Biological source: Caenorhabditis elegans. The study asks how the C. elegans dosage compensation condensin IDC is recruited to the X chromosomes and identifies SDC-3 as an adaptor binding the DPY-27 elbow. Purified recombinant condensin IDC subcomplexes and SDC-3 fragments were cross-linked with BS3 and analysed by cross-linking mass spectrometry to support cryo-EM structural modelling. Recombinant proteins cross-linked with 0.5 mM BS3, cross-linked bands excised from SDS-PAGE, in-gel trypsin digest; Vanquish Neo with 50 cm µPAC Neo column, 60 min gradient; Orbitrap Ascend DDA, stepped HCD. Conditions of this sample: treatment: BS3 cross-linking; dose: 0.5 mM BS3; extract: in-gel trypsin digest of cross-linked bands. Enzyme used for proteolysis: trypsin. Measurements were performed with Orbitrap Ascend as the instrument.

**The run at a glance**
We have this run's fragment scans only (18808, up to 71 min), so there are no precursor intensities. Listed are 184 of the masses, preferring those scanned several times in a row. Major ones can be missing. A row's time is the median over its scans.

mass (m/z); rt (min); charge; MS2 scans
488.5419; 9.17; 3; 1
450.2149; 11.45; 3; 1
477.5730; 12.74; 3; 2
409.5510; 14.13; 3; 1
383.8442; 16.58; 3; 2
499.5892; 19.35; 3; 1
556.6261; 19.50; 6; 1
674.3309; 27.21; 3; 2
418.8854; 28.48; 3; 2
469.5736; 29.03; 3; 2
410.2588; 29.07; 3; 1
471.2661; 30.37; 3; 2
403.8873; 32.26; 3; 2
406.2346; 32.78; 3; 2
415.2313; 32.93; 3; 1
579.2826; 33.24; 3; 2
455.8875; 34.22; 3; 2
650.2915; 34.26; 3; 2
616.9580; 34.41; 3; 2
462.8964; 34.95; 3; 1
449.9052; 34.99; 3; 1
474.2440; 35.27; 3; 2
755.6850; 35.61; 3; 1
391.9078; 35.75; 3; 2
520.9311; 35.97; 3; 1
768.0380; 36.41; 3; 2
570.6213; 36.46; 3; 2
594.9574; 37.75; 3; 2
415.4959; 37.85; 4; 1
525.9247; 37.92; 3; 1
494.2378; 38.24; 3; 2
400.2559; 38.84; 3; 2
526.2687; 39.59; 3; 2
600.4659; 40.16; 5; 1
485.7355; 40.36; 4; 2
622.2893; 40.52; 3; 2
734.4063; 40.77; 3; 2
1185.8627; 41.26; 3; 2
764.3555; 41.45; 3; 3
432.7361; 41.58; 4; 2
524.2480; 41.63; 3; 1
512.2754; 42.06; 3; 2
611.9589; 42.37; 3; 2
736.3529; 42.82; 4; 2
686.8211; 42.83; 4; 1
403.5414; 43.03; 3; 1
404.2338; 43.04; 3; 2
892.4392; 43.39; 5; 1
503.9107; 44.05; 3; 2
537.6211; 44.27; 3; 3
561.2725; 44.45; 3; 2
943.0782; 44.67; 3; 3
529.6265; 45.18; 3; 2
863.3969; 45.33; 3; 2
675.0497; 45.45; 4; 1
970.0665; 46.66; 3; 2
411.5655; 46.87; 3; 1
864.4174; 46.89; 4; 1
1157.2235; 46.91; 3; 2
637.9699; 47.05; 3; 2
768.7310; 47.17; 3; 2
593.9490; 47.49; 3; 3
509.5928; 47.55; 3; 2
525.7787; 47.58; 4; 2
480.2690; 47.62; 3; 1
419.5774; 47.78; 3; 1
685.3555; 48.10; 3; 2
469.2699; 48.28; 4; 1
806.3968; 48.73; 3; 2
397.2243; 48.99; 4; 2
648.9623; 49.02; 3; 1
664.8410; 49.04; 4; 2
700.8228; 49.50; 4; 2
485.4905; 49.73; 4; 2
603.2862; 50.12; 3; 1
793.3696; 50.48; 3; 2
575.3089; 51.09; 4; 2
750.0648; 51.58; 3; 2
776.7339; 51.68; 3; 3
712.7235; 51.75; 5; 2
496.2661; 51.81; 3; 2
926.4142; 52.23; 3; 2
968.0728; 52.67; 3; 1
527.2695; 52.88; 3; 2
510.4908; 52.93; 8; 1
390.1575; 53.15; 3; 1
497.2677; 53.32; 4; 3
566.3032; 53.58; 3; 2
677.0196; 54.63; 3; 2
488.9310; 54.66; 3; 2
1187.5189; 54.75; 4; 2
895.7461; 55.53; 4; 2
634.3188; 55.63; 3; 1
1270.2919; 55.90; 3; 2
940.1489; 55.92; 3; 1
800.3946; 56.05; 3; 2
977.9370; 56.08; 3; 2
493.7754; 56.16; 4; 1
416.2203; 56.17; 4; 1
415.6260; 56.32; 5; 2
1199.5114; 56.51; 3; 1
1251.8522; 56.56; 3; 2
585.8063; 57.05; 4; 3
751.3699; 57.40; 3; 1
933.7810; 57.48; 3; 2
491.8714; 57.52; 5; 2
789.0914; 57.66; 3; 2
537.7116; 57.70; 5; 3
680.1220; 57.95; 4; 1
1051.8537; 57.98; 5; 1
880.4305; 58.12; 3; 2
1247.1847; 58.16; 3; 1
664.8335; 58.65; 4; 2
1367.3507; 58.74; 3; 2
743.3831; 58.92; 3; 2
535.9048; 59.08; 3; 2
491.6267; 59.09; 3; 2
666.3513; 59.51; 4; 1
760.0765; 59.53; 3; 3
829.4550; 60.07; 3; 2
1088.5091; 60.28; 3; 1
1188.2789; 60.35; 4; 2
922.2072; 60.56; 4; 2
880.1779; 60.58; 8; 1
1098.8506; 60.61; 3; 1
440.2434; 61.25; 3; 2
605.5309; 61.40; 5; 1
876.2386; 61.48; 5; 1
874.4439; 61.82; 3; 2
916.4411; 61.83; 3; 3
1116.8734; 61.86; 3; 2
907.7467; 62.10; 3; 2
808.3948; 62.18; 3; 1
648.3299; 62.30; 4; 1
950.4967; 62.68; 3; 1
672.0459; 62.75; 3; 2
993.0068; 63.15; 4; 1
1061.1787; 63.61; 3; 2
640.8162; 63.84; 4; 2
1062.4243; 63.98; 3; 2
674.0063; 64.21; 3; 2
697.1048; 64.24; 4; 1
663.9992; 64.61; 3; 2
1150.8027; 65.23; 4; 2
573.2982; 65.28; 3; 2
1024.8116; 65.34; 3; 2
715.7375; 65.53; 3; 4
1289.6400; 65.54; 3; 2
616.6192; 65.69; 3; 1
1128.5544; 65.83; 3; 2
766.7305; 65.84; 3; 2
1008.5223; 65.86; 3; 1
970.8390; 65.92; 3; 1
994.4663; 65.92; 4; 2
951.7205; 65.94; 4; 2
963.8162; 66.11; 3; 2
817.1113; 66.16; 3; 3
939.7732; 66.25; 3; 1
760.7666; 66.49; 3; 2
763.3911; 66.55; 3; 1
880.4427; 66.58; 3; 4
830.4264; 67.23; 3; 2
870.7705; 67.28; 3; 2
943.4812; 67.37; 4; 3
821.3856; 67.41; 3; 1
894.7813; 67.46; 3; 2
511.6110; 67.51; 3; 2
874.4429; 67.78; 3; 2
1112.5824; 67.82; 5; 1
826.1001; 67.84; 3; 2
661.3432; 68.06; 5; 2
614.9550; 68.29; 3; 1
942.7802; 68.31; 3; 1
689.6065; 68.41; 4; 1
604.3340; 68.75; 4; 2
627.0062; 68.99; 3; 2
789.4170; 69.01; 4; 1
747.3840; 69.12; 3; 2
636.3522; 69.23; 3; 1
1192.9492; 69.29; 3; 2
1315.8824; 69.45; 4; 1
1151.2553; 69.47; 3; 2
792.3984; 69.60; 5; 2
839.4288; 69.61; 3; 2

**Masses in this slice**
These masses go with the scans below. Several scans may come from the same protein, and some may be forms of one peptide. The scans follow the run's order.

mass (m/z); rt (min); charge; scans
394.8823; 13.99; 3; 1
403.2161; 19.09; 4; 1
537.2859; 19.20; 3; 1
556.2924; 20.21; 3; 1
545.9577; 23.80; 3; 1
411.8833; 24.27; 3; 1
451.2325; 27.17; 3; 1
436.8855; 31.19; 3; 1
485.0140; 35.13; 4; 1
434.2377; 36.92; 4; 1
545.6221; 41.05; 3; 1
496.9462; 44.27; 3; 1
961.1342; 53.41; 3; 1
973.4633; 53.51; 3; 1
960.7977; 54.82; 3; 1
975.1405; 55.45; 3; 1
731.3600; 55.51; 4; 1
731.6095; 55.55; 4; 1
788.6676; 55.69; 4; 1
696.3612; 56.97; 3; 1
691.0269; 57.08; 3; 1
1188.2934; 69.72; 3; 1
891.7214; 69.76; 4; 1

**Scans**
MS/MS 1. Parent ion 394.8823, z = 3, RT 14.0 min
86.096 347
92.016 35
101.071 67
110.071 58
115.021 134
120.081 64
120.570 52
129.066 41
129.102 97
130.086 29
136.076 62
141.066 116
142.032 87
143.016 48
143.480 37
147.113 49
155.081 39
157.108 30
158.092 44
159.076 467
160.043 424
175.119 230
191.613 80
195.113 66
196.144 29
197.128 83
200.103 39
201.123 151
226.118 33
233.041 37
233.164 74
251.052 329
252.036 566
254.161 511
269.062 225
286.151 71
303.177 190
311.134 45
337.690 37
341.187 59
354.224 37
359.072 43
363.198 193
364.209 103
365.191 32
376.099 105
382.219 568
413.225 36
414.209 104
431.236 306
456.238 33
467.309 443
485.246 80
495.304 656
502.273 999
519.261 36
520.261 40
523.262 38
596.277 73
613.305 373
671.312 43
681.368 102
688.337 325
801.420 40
Suggested sequence: RPQIE[Carbamidomethyl]AQQR - highly likely, 90%
From: Mitotic chromosome and X-chromosome-associated protein mix-1 (mix-1, Q09591)
Assigned peaks: imm(L/I) at 86.096 | imm(Q) at 101.071 | y1-H2O at 157.108 | y1-NH3 at 158.092 | y1 at 175.119 | b3++ at 191.613 | int. AQ at 200.103 | int. PQ at 226.118 | b2 at 254.161 | y2-NH3 at 286.151 | y2 at 303.177 | b5++ at 341.187 | a3 at 354.224 | b3-H2O at 364.209 | b3-NH3 at 365.191 | b3 at 382.219 | y3-H2O at 413.225 | y3-NH3 at 414.209 | y3 at 431.236 | y7-H2O++ at 456.238 | a4 at 467.309 | y4-NH3 at 485.246 | b4 at 495.304 | y4 at 502.273 | y5-NH3 at 671.312 | b5 at 681.368 | y5 at 688.337 | y6 at 801.420

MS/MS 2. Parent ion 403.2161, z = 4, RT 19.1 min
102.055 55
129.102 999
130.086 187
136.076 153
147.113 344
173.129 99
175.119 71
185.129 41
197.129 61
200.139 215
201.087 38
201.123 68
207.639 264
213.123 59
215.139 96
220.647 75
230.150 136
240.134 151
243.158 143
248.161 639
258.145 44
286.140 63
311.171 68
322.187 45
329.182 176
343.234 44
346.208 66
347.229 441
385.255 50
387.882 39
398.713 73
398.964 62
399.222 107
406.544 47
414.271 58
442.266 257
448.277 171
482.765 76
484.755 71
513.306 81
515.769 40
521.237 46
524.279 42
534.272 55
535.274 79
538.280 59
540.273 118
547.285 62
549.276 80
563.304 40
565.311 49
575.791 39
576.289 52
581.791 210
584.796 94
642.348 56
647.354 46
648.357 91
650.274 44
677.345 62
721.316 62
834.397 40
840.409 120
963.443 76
Suggested sequence: AKEIAEKYNDTVTK - almost certain, 99%
From: Mitotic chromosome and X-chromosome-associated protein mix-1 (mix-1, Q09591)
Assigned peaks: imm(E) at 102.055 | y1-H2O at 129.102 | y1-NH3 at 130.086 | imm(Y) at 136.076 | y1 at 147.113 | int. TV-CO at 173.129 | int. IA at 185.129 | b2 at 200.139 | int. AE at 201.087 | int. TV at 201.123 | b4-NH3++ at 213.123 | y2-H2O at 230.150 | int. KE-H2O at 240.134 | y2 at 248.161 | int. KE at 258.145 | b3-H2O at 311.171 | b3 at 329.182 | y3 at 347.229 | p-H2O++++ at 398.713 | p-NH3++++ at 398.964 | a4 at 414.271 | b4 at 442.266 | y4 at 448.277 | y8++ at 484.755 | b5 at 513.306 | b9-NH3++ at 515.769 | int. KYND at 521.237 | b9++ at 524.279 | y9-H2O++ at 540.273 | y9++ at 549.276 | y5 at 563.304 | y10-H2O++ at 575.791 | y10-H2O++ isotope at 576.289 | b10++ at 581.791 | y10++ at 584.796 | b6 at 642.348 | y6 at 677.345 | y7 at 840.409

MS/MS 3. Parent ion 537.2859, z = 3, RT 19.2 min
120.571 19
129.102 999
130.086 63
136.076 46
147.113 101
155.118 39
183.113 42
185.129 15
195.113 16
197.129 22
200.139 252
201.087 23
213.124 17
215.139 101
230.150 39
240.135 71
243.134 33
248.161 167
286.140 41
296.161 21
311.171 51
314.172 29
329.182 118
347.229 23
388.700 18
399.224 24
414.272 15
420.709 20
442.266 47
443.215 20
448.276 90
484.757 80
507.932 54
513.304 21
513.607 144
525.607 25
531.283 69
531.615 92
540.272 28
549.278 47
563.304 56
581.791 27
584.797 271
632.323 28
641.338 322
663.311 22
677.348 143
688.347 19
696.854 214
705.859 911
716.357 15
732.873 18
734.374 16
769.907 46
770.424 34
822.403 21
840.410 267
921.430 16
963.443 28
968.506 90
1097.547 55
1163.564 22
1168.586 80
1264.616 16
The same neutral mass as scan 2, at another charge and at about the same time. Recurring here: that scan's y3, y4, y5, y6, y7, y8++, y9++ and y10++.
Suggested sequence: AKEIAEKYNDTVTK - almost certain, 99%
From: Mitotic chromosome and X-chromosome-associated protein mix-1 (mix-1, Q09591)
Assigned peaks: y1-H2O at 129.102 | y1-NH3 at 130.086 | imm(Y) at 136.076 | y1 at 147.113 | b2-NH3 at 183.113 | int. IA at 185.129 | b2 at 200.139 | int. AE at 201.087 | b4-NH3++ at 213.124 | int. EI-CO at 215.139 | y2-H2O at 230.150 | int. EI at 243.134 | y2 at 248.161 | int. EIA-H2O at 296.161 | b3-H2O at 311.171 | int. EIA at 314.172 | b3 at 329.182 | y3 at 347.229 | a4 at 414.272 | y7++ at 420.709 | b4 at 442.266 | int. EIAE at 443.215 | y4 at 448.276 | y8++ at 484.757 | b5 at 513.304 | y13+++ at 513.607 | p-H2O+++ at 531.283 | p-NH3+++ at 531.615 | y9-H2O++ at 540.272 | y9++ at 549.278 | y5 at 563.304 | b10++ at 581.791 | y10++ at 584.797 | y11++ at 641.338 | y6 at 677.348 | y12-H2O++ at 696.854 | y12++ at 705.859 | y13++ at 769.907 | y7-H2O at 822.403 | y7 at 840.410 | y8 at 968.506 | y9 at 1097.547 | y10 at 1168.586

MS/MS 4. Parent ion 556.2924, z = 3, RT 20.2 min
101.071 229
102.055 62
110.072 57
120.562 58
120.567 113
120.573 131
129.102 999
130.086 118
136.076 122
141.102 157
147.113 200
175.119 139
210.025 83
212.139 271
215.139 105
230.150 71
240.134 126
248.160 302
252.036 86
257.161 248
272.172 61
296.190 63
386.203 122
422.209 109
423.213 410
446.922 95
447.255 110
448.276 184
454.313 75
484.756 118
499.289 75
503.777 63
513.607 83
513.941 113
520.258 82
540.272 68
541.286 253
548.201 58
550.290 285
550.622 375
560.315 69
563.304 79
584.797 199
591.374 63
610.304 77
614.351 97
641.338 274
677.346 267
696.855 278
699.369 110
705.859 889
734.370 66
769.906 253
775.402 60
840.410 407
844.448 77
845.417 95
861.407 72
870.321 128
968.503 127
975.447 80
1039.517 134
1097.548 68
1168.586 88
Compared with scan 3, the neutral mass is about 57.02 Da heavier. Recurring here: scan 3's y8++, y9, y10, y10++, y11++, y12++, y13++ and y13+++. Shifted by that mass, divided by the ion's charge: that scan's b2 to 257.161, b3 to 386.203, b4 to 499.289, b10++ to 610.304.
Suggested sequence: [Carbamidomethyl]-AKEIAEKYNDTVTK - about even, 55%; AK[Carbamidomethyl]EIAEKYNDTVTK - less likely, 30%; other - less likely, 15%
Too few site-determining ions to place the modification firmly.
From: Mitotic chromosome and X-chromosome-associated protein mix-1 (mix-1, Q09591)
Assigned peaks for the leading candidate: a1 at 101.071 | imm(E) at 102.055 | b2-NH3++ at 120.573 | y1-H2O at 129.102 | y1-NH3 at 130.086 | imm(Y) at 136.076 | y1 at 147.113 | y2-H2O at 230.150 | b2-NH3 at 240.134 | y2 at 248.160 | b2 at 257.161 | b3 at 386.203 | y4 at 448.276 | y8++ at 484.756 | b4 at 499.289 | y13+++ at 513.607 | y13+++ isotope at 513.941 | y9-H2O++ at 540.272 | p-H2O+++ at 550.290 | p-NH3+++ at 550.622 | y5 at 563.304 | y10++ at 584.797 | b10++ at 610.304 | y11++ at 641.338 | y6 at 677.346 | y12-H2O++ at 696.855 | b6 at 699.369 | y12++ at 705.859 | y13++ at 769.906 | y7 at 840.410 | y8 at 968.503 | y9 at 1097.548 | y10 at 1168.586

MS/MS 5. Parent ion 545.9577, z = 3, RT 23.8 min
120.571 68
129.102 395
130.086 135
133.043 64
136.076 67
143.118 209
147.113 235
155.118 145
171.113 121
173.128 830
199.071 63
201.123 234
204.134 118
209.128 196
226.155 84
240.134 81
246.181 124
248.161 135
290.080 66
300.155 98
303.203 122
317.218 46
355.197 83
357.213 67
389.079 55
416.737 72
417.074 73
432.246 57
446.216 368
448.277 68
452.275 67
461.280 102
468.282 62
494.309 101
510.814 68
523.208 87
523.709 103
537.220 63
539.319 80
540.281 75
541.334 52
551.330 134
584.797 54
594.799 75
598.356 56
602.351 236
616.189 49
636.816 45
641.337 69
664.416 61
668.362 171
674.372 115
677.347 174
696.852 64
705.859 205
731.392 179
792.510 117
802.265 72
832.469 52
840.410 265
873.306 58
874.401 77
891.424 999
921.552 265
Compared with scan 3, this peptide measures about 26.02 Da heavier. Shared peaks include scan 3's y1, y2, y4, y6, y7, y10++, y11++ and y12++. Moved by the same mass, divided by the ion's charge: that scan's b2 to 226.155, b3 to 355.197, b4 to 468.282, b5 to 539.319, b10++ to 594.799.
Suggested sequence: [Delta:H(2)C(2)]-AKEIAEKYNDTVTK - highly likely, 85%; other - less likely, 15%
From: Mitotic chromosome and X-chromosome-associated protein mix-1 (mix-1, Q09591)
Assigned peaks: y1-H2O at 129.102 | y1-NH3 at 130.086 | imm(Y) at 136.076 | y1 at 147.113 | b2-NH3 at 209.128 | b2 at 226.155 | y2 at 248.161 | b3 at 355.197 | y4 at 448.277 | b4 at 468.282 | b5 at 539.319 | p-NH3+++ at 540.281 | y10++ at 584.797 | b10++ at 594.799 | y11++ at 641.337 | b6 at 668.362 | y6 at 677.347 | y12-H2O++ at 696.852 | y12++ at 705.859 | y7 at 840.410

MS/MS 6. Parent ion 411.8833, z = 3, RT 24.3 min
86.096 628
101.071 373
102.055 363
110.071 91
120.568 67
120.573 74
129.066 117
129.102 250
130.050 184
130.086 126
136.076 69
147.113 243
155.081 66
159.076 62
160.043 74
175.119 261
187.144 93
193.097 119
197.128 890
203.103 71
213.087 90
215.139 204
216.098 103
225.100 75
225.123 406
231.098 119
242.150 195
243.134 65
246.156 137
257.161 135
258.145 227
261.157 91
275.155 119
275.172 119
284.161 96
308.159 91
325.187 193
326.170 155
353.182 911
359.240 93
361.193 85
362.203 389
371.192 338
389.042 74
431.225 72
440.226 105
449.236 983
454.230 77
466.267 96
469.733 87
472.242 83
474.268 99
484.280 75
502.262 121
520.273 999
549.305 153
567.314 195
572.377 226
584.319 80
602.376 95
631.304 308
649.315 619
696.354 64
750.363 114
Suggested sequence: ELQLTEASSQK - almost certain, 99%
From: Mitotic chromosome and X-chromosome-associated protein mix-1 (mix-1, Q09591)
Assigned peaks: imm(L/I) at 86.096 | imm(Q) at 101.071 | a1 at 102.055 | y1-H2O at 129.102 | y1-NH3 at 130.086 | y1 at 147.113 | int. AS at 159.076 | int. TE-CO at 203.103 | int. TE-H2O at 213.087 | a2 at 215.139 | int. SQ at 216.098 | y4++ at 225.123 | int. TE at 231.098 | int. LQ at 242.150 | b2 at 243.134 | y2-H2O at 257.161 | y2-NH3 at 258.145 | y2 at 275.172 | b3-H2O at 353.182 | y3 at 362.203 | b3 at 371.192 | y4-H2O at 431.225 | y4 at 449.236 | b4-H2O at 466.267 | int. QLTE at 472.242 | b4 at 484.280 | y5-H2O at 502.262 | y5 at 520.273 | b5-H2O at 567.314 | y6-H2O at 631.304 | y6 at 649.315 | b6-H2O at 696.354 | y7 at 750.363

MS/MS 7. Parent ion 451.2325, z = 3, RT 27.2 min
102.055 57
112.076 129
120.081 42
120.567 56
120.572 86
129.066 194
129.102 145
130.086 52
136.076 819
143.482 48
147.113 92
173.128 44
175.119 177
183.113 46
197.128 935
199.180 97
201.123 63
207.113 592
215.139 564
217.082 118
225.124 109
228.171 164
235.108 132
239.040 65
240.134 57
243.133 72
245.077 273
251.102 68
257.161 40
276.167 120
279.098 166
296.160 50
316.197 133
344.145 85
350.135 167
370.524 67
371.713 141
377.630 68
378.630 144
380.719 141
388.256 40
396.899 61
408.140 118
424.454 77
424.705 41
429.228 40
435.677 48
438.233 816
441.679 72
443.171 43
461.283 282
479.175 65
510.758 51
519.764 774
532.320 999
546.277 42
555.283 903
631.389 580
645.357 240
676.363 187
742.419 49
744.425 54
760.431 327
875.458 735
Suggested sequence: EIAYDEVAK[Carbamidomethyl]TR - highly likely, 90%
From: Mitotic chromosome and X-chromosome-associated protein mix-1 (mix-1, Q09591)
Assigned peaks: a1 at 102.055 | imm(Y) at 136.076 | y1 at 175.119 | int. AY-CO at 207.113 | a2 at 215.139 | int. DE-CO at 217.082 | b2-H2O at 225.124 | int. AY at 235.108 | b2 at 243.133 | int. DE at 245.077 | int. YD-CO at 251.102 | int. AK[Carbamidomethyl] at 257.161 | y2 at 276.167 | int. YD at 279.098 | b3-H2O at 296.160 | y5++ at 316.197 | int. DEV at 344.145 | int. AYD at 350.135 | y9+++ at 370.524 | y6-H2O++ at 371.713 | y6++ at 380.719 | int. YDE at 408.140 | y7-H2O++ at 429.228 | y7++ at 438.233 | y3 at 461.283 | int. AYDE at 479.175 | y8-H2O++ at 510.758 | y8++ at 519.764 | y4 at 532.320 | y9-H2O++ at 546.277 | y9++ at 555.283 | y5 at 631.389 | y6-H2O at 742.419 | y6 at 760.431 | y7 at 875.458

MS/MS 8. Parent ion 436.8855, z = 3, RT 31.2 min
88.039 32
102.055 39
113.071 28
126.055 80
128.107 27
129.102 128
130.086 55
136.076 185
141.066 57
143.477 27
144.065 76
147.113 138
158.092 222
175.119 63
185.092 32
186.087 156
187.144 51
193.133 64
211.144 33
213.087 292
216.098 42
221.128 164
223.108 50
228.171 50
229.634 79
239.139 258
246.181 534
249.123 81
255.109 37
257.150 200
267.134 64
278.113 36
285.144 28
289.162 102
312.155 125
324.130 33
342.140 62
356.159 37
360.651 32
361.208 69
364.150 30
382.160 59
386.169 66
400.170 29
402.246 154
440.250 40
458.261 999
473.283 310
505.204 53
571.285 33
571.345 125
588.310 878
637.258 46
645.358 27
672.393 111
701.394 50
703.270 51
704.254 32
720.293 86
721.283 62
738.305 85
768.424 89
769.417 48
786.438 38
Suggested sequence: NASSYNTLPDVK - almost certain, 99%
From: Mitotic chromosome and X-chromosome-associated protein mix-1 (mix-1, Q09591)
Assigned peaks: imm(D) at 88.039 | y1-H2O at 129.102 | y1-NH3 at 130.086 | imm(Y) at 136.076 | y1 at 147.113 | a2 at 158.092 | int. PD-CO at 185.092 | b2 at 186.087 | int. LP at 211.144 | int. PD at 213.087 | int. NT at 216.098 | y2-H2O at 228.171 | y4++ at 229.634 | y2 at 246.181 | b3-H2O at 255.109 | int. YN at 278.113 | int. PDV at 312.155 | b4-H2O at 342.140 | y3 at 361.208 | y4-H2O at 440.250 | y4 at 458.261 | b5-H2O at 505.204 | y5 at 571.345 | b6 at 637.258 | y6 at 672.393 | b7-H2O at 720.293 | b7-NH3 at 721.283 | b7 at 738.305 | y7-H2O at 768.424 | y7 at 786.438

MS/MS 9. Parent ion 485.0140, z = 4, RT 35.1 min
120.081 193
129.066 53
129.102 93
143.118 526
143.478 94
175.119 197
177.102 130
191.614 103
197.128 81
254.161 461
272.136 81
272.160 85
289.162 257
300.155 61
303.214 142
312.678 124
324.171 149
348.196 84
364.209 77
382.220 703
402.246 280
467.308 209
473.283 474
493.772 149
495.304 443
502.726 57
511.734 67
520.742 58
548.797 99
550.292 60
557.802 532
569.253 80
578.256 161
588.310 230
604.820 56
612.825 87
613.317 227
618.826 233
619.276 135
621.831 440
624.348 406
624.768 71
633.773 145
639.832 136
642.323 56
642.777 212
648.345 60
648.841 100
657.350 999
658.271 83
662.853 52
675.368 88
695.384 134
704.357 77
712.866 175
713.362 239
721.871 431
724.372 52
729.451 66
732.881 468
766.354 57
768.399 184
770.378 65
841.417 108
Relative to scan 1, this peptide measures about 754.40 Da heavier. The peaks in common include that scan's b2, b3, b3++, b4 and y1.
Suggested sequence: RPQIEAQQRELDALNR - almost certain, 99%
From: Mitotic chromosome and X-chromosome-associated protein mix-1 (mix-1, Q09591)
Assigned peaks: y1 at 175.119 | b3++ at 191.614 | b2 at 254.161 | y2-NH3 at 272.136 | y2 at 289.162 | int. LDA at 300.155 | b5++ at 312.678 | b6++ at 348.196 | b3-H2O at 364.209 | b3 at 382.220 | y3 at 402.246 | a4 at 467.308 | y4 at 473.283 | y8++ at 493.772 | b4 at 495.304 | y9-H2O++ at 548.797 | b14+++ at 550.292 | y9++ at 557.802 | y5 at 588.310 | y10-H2O++ at 612.825 | y10-NH3++ at 613.317 | b10++ at 618.826 | y10++ at 621.831 | b5 at 624.348 | y11-H2O++ at 648.345 | y11-NH3++ at 648.841 | y11++ at 657.350 | b11++ at 675.368 | b6 at 695.384 | y12-H2O++ at 712.866 | y12-NH3++ at 713.362 | y12++ at 721.871 | b12-NH3++ at 724.372 | b12++ at 732.881 | b13++ at 768.399

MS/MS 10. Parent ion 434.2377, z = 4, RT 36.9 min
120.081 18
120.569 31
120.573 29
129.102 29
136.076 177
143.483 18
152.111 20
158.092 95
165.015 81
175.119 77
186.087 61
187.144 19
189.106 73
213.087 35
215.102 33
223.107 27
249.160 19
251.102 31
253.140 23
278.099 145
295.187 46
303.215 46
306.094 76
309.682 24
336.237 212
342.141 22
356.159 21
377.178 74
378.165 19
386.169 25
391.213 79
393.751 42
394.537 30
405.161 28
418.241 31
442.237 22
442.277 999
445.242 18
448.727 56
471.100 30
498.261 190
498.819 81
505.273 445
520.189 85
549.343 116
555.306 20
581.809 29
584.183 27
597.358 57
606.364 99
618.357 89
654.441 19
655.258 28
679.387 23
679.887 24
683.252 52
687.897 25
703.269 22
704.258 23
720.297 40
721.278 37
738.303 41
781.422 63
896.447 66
Relative to scan 8, the neutral mass is about 425.29 Da heavier. The peaks in common include that scan's b2 and b7. Moved by the same mass, divided by the ion's charge: that scan's y4++ to 442.277 (y7++ here).
Suggested sequence: NASSYNTLPDVKLRR - almost certain, 99%
From: Mitotic chromosome and X-chromosome-associated protein mix-1 (mix-1, Q09591)
Assigned peaks: imm(Y) at 136.076 | a2 at 158.092 | y1 at 175.119 | b2 at 186.087 | int. PD at 213.087 | int. DV at 215.102 | int. SY-CO at 223.107 | int. SY at 251.102 | y7+++ at 295.187 | y5++ at 336.237 | b4-H2O at 342.141 | y6++ at 393.751 | y7++ at 442.277 | y8++ at 498.819 | y9++ at 549.343 | y10-H2O++ at 597.358 | y10++ at 606.364 | y5-NH3 at 654.441 | y11-NH3++ at 679.387 | y11-NH3++ isotope at 679.887 | y11++ at 687.897 | b7-H2O at 720.297 | b7-NH3 at 721.278 | b7 at 738.303

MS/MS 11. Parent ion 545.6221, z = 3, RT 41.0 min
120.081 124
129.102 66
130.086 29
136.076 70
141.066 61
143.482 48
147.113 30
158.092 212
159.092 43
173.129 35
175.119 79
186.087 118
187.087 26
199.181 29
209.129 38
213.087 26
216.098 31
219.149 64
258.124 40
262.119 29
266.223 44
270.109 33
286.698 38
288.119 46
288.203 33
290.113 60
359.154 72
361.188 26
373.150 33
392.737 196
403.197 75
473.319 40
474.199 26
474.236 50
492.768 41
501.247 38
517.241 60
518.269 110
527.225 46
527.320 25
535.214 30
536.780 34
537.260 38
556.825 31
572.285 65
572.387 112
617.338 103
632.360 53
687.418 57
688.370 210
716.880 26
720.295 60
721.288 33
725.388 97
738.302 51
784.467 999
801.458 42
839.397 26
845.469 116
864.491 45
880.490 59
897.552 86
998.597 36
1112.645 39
Relative to scan 10, the neutral mass is about 99.08 Da lighter. The peaks in common include that scan's b2, b7 and y1. Moved by the same mass, divided by the ion's charge: scan 10's y5++ to 286.698 (y4++ here), y7++ to 392.737 (y6++ here), y10++ to 556.825 (y9++ here).
Suggested sequence: NASSYNTLPDVK[Carbamidomethyl]LR - highly likely, 90%
From: Mitotic chromosome and X-chromosome-associated protein mix-1 (mix-1, Q09591)
Assigned peaks: imm(Y) at 136.076 | a2 at 158.092 | y1 at 175.119 | b2 at 186.087 | int. PD at 213.087 | int. NT at 216.098 | y4++ at 286.698 | y2 at 288.203 | y6++ at 392.737 | y3 at 473.319 | y9++ at 556.825 | y4 at 572.387 | y5 at 687.418 | y12-NH3++ at 716.880 | b7-H2O at 720.295 | y12++ at 725.388 | b7 at 738.302 | y6 at 784.467 | y7 at 897.552 | y8 at 998.597 | y9 at 1112.645

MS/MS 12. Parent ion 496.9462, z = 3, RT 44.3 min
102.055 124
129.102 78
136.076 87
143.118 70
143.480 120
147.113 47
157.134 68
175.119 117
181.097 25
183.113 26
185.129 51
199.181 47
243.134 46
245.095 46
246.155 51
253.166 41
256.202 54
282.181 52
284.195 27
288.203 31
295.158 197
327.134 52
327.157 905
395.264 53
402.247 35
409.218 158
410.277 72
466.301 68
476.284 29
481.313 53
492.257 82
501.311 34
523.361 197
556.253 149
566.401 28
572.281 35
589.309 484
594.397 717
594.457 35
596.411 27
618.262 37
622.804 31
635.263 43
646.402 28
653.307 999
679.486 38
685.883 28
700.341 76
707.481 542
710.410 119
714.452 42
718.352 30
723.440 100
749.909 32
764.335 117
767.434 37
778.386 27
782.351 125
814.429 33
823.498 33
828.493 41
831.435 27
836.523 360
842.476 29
Suggested sequence: KPALIALEPM[Oxidation]YAR - almost certain, 99%
From: Mitotic chromosome and X-chromosome-associated protein mix-1 (mix-1, Q09591)
Assigned peaks: imm(E) at 102.055 | imm(Y) at 136.076 | int. AL-CO at 157.134 | y1 at 175.119 | int. AL at 185.129 | int. LE at 243.134 | int. PM[Oxidation] at 245.095 | y2 at 246.155 | int. PAL at 282.181 | y5-CH4SO++ at 295.158 | y5++ at 327.157 | int. PALI at 395.264 | y3 at 409.218 | b4 at 410.277 | int. PALIA at 466.301 | y4-CH4SO at 492.257 | b5 at 523.361 | y4 at 556.253 | a6 at 566.401 | y5-CH4SO at 589.309 | b6 at 594.397 | y5 at 653.307 | a7 at 679.486 | b7 at 707.481 | y6-CH4SO at 718.352 | y6-H2O at 764.335 | y6 at 782.351 | y7-CH4SO at 831.435 | b8 at 836.523

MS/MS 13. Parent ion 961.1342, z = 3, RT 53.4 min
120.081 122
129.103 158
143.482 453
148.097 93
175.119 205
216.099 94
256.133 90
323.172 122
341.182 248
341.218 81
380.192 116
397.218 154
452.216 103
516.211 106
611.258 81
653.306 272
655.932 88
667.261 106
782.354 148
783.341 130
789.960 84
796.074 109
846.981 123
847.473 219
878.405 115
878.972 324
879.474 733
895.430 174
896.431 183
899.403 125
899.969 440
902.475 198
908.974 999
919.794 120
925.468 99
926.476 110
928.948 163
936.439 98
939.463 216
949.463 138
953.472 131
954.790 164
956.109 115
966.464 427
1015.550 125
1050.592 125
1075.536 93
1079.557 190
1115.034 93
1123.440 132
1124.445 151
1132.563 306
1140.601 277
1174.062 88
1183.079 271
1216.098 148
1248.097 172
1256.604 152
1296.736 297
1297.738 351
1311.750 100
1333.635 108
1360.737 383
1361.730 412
Compared with scan 12, this peptide measures about 1392.56 Da heavier. Shared peaks include that scan's y1, y5 and y6.
Suggested sequence: TNGIMTGGYNDPGN[Deamidated]KPALIALEPM[Oxidation]YAR - about even, 55%; TNGIMTGGYN[Deamidated]DPGNKPALIALEPM[Oxidation]YAR - less likely, 30%; other - less likely, 15%
Too few site-determining ions to place the modification firmly.
From: Mitotic chromosome and X-chromosome-associated protein mix-1 (mix-1, Q09591)
Assigned peaks for the leading candidate: y1 at 175.119 | b2 at 216.099 | int. N[Deamidated]KP at 341.182 | y5 at 653.306 | y6 at 782.354 | y16-CH4SO++ at 847.473 | y7-NH3 at 878.405 | y16++ at 879.474 | y7 at 895.430 | y7 isotope at 896.431 | y8-CH4SO at 902.475 | y8-NH3 at 949.463 | y8 at 966.464 | y19++ at 1075.536 | y9 at 1079.557 | b22++ at 1115.034 | y21++ at 1132.563 | y22-H2O++ at 1174.062 | y22++ at 1183.079 | y12-CH4SO at 1296.736 | y12-CH4SO isotope at 1297.738 | y25++ at 1333.635 | y12 at 1360.737 | y12 isotope at 1361.730

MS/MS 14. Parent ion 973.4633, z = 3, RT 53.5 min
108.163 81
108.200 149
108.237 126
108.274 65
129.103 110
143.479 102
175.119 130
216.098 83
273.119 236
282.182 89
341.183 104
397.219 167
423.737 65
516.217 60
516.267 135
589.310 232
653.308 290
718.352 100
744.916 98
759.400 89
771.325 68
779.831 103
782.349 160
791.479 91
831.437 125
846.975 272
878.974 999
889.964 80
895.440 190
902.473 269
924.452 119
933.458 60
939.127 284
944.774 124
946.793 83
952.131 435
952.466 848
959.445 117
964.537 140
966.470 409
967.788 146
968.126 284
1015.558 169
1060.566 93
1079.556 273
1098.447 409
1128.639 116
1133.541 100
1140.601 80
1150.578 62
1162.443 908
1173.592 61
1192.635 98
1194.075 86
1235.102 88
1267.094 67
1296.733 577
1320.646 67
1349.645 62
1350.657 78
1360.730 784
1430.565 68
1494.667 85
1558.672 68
Against scan 12, the neutral mass is about 1429.55 Da heavier. Recurring here: that scan's y1, y5 and y6.
Suggested sequence: TNGIMTGGYNDPGNKPALIALEPM[Oxidation]YAR and a potassium ion in place of a proton (+37.956 Da), position not fixed by the fragments - highly likely, 85%; other - less likely, 15%
From: Mitotic chromosome and X-chromosome-associated protein mix-1 (mix-1, Q09591)
Assigned peaks: y1 at 175.119 | b2 at 216.098 | b3 at 273.119 | int. PAL at 282.182 | int. PGNK at 397.219 | y5-CH4SO at 589.310 | y5 at 653.308 | y6-CH4SO at 718.352 | y13++ at 744.916 | b15++ at 779.831 | y6 at 782.349 | y7-CH4SO at 831.437 | y16-CH4SO++ at 846.975 | y16++ at 878.974 | y7 at 895.440 | y8-CH4SO at 902.473 | p-CH4SO+++ at 952.131 | p-CH4SO+++ isotope at 952.466 | y8 at 966.470 | p-NH3+++ at 967.788 | p-NH3+++ isotope at 968.126 | y9-CH4SO at 1015.558 | y9 at 1079.556 | y10-CH4SO at 1128.639 | b22++ at 1133.541 | b11 at 1162.443 | y10 at 1192.635 | y23++ at 1267.094 | y12-CH4SO at 1296.733 | y12 at 1360.730 | b14 at 1430.565

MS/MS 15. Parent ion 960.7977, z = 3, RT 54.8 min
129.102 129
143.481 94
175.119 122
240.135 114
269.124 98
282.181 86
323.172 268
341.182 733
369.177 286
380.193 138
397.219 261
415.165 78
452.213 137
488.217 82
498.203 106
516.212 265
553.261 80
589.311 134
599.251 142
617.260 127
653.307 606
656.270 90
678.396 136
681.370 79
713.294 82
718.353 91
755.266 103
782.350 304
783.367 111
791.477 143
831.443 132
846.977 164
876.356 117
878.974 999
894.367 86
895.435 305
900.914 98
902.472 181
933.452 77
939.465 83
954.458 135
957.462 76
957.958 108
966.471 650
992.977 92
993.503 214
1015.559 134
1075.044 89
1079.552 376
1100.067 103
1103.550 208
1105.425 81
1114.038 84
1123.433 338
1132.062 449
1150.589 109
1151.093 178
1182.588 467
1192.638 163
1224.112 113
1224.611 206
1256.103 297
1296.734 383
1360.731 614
Against scan 14, the neutral mass is about 38.00 Da lighter. The peaks in common include scan 14's y5, y6, y7, y8, y9, y10, y12 and y16++.
Suggested sequence: TNGIMTGGYNDPGNKPALIALEPM[Oxidation]YAR - highly likely, 90%
From: Mitotic chromosome and X-chromosome-associated protein mix-1 (mix-1, Q09591)
Assigned peaks: y1 at 175.119 | int. PGN at 269.124 | int. PAL at 282.181 | b4-NH3 at 369.177 | int. PGNK at 397.219 | y5-CH4SO at 589.311 | y5 at 653.307 | y6-CH4SO at 718.353 | y6 at 782.350 | y16-CH4SO++ at 846.977 | y16++ at 878.974 | y7 at 895.435 | y8-CH4SO at 902.472 | y8 at 966.471 | y9-CH4SO at 1015.559 | y19++ at 1075.044 | y9 at 1079.552 | y21-CH4SO++ at 1100.067 | y20++ at 1103.550 | y21++ at 1132.062 | y22-CH4SO++ at 1150.589 | y22-CH4SO++ isotope at 1151.093 | y22++ at 1182.588 | y10 at 1192.638 | y12-CH4SO at 1296.734 | y12 at 1360.731

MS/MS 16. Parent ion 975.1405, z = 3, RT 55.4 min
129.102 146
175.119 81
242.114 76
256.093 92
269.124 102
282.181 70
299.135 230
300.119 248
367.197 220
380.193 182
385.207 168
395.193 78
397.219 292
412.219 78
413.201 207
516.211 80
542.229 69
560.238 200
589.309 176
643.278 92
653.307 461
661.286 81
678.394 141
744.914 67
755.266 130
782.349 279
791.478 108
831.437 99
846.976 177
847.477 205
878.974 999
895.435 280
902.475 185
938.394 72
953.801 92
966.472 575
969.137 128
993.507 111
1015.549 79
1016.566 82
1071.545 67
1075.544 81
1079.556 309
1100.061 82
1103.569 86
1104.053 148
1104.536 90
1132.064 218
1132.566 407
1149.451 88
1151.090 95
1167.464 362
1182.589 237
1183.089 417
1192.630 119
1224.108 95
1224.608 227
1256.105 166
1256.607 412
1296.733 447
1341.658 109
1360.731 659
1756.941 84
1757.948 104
Suggested sequence: [Carbamyl]-TNGIMTGGYNDPGNKPALIALEPM[Oxidation]YAR - less likely, 35%; other - more likely than not, 65%
From: Mitotic chromosome and X-chromosome-associated protein mix-1 (mix-1, Q09591), if the peptide is right
Assigned peaks: y1 at 175.119 | int. PGN at 269.124 | int. PAL at 282.181 | int. PGNK at 397.219 | y5-CH4SO at 589.309 | y5 at 653.307 | y13++ at 744.914 | y6 at 782.349 | y7-CH4SO at 831.437 | y16-CH4SO++ at 846.976 | y16-CH4SO++ isotope at 847.477 | y16++ at 878.974 | y7 at 895.435 | y8-CH4SO at 902.475 | p-CH4SO+++ at 953.801 | y8 at 966.472 | p-H2O+++ at 969.137 | y18++ at 993.507 | b21++ at 1071.545 | y9 at 1079.556 | y21-CH4SO++ at 1100.061 | y21++ at 1132.064 | y21++ isotope at 1132.566 | b11 at 1167.464 | y22++ at 1182.589 | y22++ isotope at 1183.089 | y10 at 1192.630 | y12-CH4SO at 1296.733 | y12 at 1360.731 | y16 at 1756.941 | y16 isotope at 1757.948

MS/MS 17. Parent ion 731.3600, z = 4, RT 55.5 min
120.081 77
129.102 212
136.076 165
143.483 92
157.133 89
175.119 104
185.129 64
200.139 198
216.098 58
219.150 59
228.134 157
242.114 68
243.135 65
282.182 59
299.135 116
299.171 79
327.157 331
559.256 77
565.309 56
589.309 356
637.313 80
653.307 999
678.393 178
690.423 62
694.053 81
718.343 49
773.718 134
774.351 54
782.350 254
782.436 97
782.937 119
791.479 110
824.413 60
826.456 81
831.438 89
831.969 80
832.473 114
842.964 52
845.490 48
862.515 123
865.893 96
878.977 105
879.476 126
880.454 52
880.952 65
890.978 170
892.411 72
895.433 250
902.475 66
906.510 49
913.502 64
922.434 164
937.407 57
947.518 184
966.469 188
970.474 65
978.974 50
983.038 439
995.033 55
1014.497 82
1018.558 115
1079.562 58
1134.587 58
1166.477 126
Suggested sequence: no confident match

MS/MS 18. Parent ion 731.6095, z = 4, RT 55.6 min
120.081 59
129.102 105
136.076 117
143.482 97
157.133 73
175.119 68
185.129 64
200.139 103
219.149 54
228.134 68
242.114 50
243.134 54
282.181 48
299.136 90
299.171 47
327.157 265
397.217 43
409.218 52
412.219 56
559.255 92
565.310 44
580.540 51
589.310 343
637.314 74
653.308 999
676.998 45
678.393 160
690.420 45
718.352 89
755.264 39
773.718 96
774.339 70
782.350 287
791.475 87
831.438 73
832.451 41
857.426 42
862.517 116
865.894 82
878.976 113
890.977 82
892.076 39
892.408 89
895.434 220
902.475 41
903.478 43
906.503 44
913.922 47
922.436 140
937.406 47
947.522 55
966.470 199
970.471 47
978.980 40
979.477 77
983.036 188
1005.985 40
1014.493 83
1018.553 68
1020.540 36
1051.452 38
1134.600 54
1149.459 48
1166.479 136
Suggested sequence: [Carbamyl]-TNGIMTGGYNDPGNKPALIALEPM[Oxidation]YAR - less likely, 35%; other - more likely than not, 65%
From: Mitotic chromosome and X-chromosome-associated protein mix-1 (mix-1, Q09591), if the peptide is right
Assigned peaks: imm(Y) at 136.076 | int. AL-CO at 157.133 | y1 at 175.119 | int. AL at 185.129 | int. LE at 243.134 | int. PAL at 282.181 | y5++ at 327.157 | int. PGNK at 397.217 | y3 at 409.218 | int. PGNKPA at 565.310 | y5-CH4SO at 589.310 | y5 at 653.308 | y6-CH4SO at 718.352 | y6 at 782.350 | y7-CH4SO at 831.438 | y16++ at 878.976 | y7 at 895.434 | y8-CH4SO at 902.475 | y8-CH4SO isotope at 903.478 | b18-H2O++ at 913.922 | y8 at 966.470 | b19-H2O++ at 970.471 | b19++ at 979.477 | b20-H2O++ at 1005.985 | b11-H2O at 1149.459

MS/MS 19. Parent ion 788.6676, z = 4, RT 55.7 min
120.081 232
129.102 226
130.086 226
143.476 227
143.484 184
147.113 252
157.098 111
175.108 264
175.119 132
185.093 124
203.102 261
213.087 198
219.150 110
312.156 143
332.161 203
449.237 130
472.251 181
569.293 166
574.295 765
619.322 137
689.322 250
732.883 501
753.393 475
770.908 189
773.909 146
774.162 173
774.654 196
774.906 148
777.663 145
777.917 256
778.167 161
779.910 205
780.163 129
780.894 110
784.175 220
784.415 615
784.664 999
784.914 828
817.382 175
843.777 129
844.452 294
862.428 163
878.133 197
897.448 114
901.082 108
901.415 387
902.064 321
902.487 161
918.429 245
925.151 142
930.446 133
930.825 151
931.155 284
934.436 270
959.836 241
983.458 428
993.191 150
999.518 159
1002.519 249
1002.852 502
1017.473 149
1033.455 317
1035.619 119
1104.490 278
Suggested sequence: RPQIEAQQRELDALNRELQLTEASSQK - about even, 60%; other - about even, 40%
From: Mitotic chromosome and X-chromosome-associated protein mix-1 (mix-1, Q09591), if the peptide is right
Assigned peaks: y1-H2O at 129.102 | y1-NH3 at 130.086 | y1 at 147.113 | y4 at 449.237 | b12++ at 732.883 | p-H2O++++ at 784.175 | p-NH3++++ at 784.415 | p-NH3++++ isotope at 784.664 | p-NH3++++ 2nd isotope at 784.914 | y15++ at 844.452 | b22+++ at 878.133 | b24+++ at 930.825 | b24+++ isotope at 931.155 | b25+++ at 959.836 | b26+++ at 1002.519 | b26+++ isotope at 1002.852

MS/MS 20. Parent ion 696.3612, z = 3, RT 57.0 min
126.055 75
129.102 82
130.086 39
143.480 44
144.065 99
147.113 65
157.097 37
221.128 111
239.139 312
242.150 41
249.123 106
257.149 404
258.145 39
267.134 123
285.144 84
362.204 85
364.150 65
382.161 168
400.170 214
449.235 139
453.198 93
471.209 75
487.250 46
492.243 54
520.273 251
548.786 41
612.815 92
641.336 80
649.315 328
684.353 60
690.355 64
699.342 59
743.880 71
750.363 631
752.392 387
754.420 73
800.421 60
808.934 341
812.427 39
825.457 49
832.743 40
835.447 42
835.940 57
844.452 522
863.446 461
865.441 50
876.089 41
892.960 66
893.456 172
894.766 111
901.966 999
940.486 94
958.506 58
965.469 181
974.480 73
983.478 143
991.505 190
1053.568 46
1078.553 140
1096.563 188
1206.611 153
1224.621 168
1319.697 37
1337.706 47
Suggested sequence: none found

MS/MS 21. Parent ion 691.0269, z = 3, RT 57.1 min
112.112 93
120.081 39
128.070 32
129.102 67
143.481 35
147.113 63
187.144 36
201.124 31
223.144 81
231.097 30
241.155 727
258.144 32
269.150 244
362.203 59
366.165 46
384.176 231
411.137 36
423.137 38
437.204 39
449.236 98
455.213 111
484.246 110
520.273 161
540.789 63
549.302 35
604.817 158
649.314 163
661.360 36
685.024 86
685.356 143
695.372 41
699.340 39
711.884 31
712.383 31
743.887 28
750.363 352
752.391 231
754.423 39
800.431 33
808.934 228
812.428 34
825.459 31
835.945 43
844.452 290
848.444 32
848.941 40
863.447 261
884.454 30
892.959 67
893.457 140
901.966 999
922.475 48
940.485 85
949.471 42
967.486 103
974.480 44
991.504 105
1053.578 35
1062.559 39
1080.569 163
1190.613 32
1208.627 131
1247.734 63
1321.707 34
Relative to scan 6, the neutral mass is about 837.43 Da heavier. The peaks in common include that scan's y1, y3, y4, y5, y6 and y7. Shifted by that mass: scan 6's b2 to 1080.569 (b9 here), b3 to 1208.627 (b10 here), b4 to 1321.707 (b11 here).
Suggested sequence: [Delta:H(2)C(2)]-ELDALNRELQLTEASSQK - more likely than not, 70%; other - less likely, 30%
From: Mitotic chromosome and X-chromosome-associated protein mix-1 (mix-1, Q09591), if the peptide is right
Assigned peaks: a1 at 128.070 | y1-H2O at 129.102 | y1 at 147.113 | int. TE at 231.097 | a2 at 241.155 | y2-NH3 at 258.144 | b2 at 269.150 | y3 at 362.203 | b3-H2O at 366.165 | b3 at 384.176 | b4-H2O at 437.204 | y4 at 449.236 | b4 at 455.213 | b8++ at 484.246 | y5 at 520.273 | b9++ at 540.789 | b10++ at 604.817 | y6 at 649.314 | b11++ at 661.360 | p-H2O+++ at 685.024 | p-NH3+++ at 685.356 | y12++ at 695.372 | b12++ at 711.884 | b12++ isotope at 712.383 | y7 at 750.363 | y13++ at 752.391 | y14++ at 808.934 | y15-NH3++ at 835.945 | y15++ at 844.452 | y8 at 863.447 | y16-H2O++ at 892.959 | y16-NH3++ at 893.457 | y16++ at 901.966 | b8-H2O at 949.471 | b8 at 967.486 | y9-NH3 at 974.480 | y9 at 991.504 | b9-H2O at 1062.559 | b9 at 1080.569 | b10-H2O at 1190.613 | b10 at 1208.627 | b11 at 1321.707

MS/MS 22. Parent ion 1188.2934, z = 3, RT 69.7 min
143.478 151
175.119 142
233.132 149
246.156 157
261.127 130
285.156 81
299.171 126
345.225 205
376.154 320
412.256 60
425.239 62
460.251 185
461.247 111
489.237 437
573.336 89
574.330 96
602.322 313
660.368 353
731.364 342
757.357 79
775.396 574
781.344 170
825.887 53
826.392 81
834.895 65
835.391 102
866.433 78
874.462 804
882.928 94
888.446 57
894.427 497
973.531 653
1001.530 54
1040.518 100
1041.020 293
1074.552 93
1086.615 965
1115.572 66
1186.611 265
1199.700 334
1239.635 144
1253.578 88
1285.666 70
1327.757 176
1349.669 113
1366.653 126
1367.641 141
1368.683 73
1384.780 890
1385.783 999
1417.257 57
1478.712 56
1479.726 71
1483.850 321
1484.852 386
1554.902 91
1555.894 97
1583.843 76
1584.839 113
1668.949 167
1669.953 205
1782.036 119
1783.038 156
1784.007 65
Suggested sequence: M[Oxidation]IDLIEYPDFISNTILNAVGQILVVDSLDVAR - almost certain, 99%
From: Mitotic chromosome and X-chromosome-associated protein mix-1 (mix-1, Q09591)
Assigned peaks: y1 at 175.119 | a2 at 233.132 | y2 at 246.156 | b2 at 261.127 | int. NAV at 285.156 | int. LNA at 299.171 | y3 at 345.225 | b3 at 376.154 | int. ILNA at 412.256 | b4-CH4SO at 425.239 | y4 at 460.251 | b4 at 489.237 | y5 at 573.336 | a5 at 574.330 | b5 at 602.322 | y6 at 660.368 | b6 at 731.364 | y7 at 775.396 | a7 at 866.433 | y8 at 874.462 | b7 at 894.427 | y9 at 973.531 | y10 at 1086.615 | y11 at 1199.700 | b10 at 1253.578 | y12 at 1327.757 | b11 at 1366.653 | y13 at 1384.780 | y13 isotope at 1385.783 | y14 at 1483.850 | y14 isotope at 1484.852

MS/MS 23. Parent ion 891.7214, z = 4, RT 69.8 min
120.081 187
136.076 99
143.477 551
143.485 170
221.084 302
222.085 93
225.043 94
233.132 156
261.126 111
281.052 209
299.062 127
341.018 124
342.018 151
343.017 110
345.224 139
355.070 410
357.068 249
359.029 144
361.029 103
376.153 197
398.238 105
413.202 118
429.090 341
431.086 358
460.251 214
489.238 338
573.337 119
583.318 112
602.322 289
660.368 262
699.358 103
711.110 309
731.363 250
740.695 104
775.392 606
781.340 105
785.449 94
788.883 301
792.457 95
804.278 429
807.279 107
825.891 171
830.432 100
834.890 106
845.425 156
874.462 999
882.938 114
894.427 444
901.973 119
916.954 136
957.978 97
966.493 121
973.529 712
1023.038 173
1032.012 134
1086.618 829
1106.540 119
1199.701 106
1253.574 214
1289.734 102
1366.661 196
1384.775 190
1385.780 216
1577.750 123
Suggested sequence: M[Oxidation]IDLIEYPDFISNTILNAVGQILVVDSLDVAR isolated at M+1 - about even, 50%; M[Oxidation]IDLIEYPDFISNTILN[Deamidated]AVGQILVVDSLDVAR - less likely, 35%; M[Oxidation]IDLIEYPDFISN[Deamidated]TILNAVGQILVVDSLDVAR - less likely, 10%
Either deamidation, or the instrument picked a heavier isotope.
From: Mitotic chromosome and X-chromosome-associated protein mix-1 (mix-1, Q09591)
Assigned peaks for the leading candidate: imm(F) at 120.081 | imm(Y) at 136.076 | a2 at 233.132 | b2 at 261.126 | y3 at 345.224 | b3 at 376.153 | int. LNAV at 398.238 | y4 at 460.251 | b4 at 489.238 | y5 at 573.337 | b5 at 602.322 | y6 at 660.368 | b6 at 731.363 | y7 at 775.392 | b7-CH4SO at 830.432 | y8 at 874.462 | b7 at 894.427 | y9 at 973.529 | y10 at 1086.618 | y11 at 1199.701 | b10 at 1253.574 | b11 at 1366.661 | y13 at 1384.775 | y13 isotope at 1385.780

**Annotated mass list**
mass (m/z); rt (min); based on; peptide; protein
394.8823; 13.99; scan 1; RPQIE[Carbamidomethyl]AQQR; mix-1
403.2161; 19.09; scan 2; AKEIAEKYNDTVTK; mix-1
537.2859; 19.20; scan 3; AKEIAEKYNDTVTK; mix-1
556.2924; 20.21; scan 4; [Carbamidomethyl]-AKEIAEKYNDTVTK (site uncertain); mix-1
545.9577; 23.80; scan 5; [Delta:H(2)C(2)]-AKEIAEKYNDTVTK; mix-1
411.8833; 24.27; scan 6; ELQLTEASSQK; mix-1
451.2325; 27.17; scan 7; EIAYDEVAK[Carbamidomethyl]TR; mix-1
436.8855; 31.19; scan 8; NASSYNTLPDVK; mix-1
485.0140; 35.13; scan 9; RPQIEAQQRELDALNR; mix-1
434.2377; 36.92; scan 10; NASSYNTLPDVKLRR; mix-1
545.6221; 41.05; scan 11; NASSYNTLPDVK[Carbamidomethyl]LR; mix-1
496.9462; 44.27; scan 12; KPALIALEPM[Oxidation]YAR; mix-1
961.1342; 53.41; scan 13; TNGIMTGGYNDPGN[Deamidated]KPALIALEPM[Oxidation]YAR (site uncertain); mix-1
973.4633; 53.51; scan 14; TNGIMTGGYNDPGNKPALIALEPM[Oxidation]YAR plus a potassium ion in place of a proton (+37.956 Da), site not determined; mix-1
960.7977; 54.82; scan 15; TNGIMTGGYNDPGNKPALIALEPM[Oxidation]YAR; mix-1
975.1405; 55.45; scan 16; [Carbamyl]-TNGIMTGGYNDPGNKPALIALEPM[Oxidation]YAR (only a guess); mix-1, if the peptide is right
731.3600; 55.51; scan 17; unlabelled; -
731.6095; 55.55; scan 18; [Carbamyl]-TNGIMTGGYNDPGNKPALIALEPM[Oxidation]YAR (only a guess); mix-1, if the peptide is right
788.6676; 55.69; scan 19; RPQIEAQQRELDALNRELQLTEASSQK (uncertain); mix-1, if the peptide is right
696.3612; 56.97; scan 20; unlabelled; -
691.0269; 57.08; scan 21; [Delta:H(2)C(2)]-ELDALNRELQLTEASSQK (uncertain); mix-1, if the peptide is right
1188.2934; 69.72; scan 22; M[Oxidation]IDLIEYPDFISNTILNAVGQILVVDSLDVAR; mix-1
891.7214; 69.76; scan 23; M[Oxidation]IDLIEYPDFISNTILNAVGQILVVDSLDVAR isolated at M+1 (uncertain); mix-1

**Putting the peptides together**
- Scans 1, 2, 3, 4, 5, 6, 7, 8, 9, 10, 11, 12, 13, 14, 15, 22 and 23: 11 peptides of Mitotic chromosome and X-chromosome-associated protein mix-1 (mix-1, Q09591). These scans cover residues 591-662 and 673-726 of its 1244 residues. Scans 16, 18, 19 and 21 may belong here too.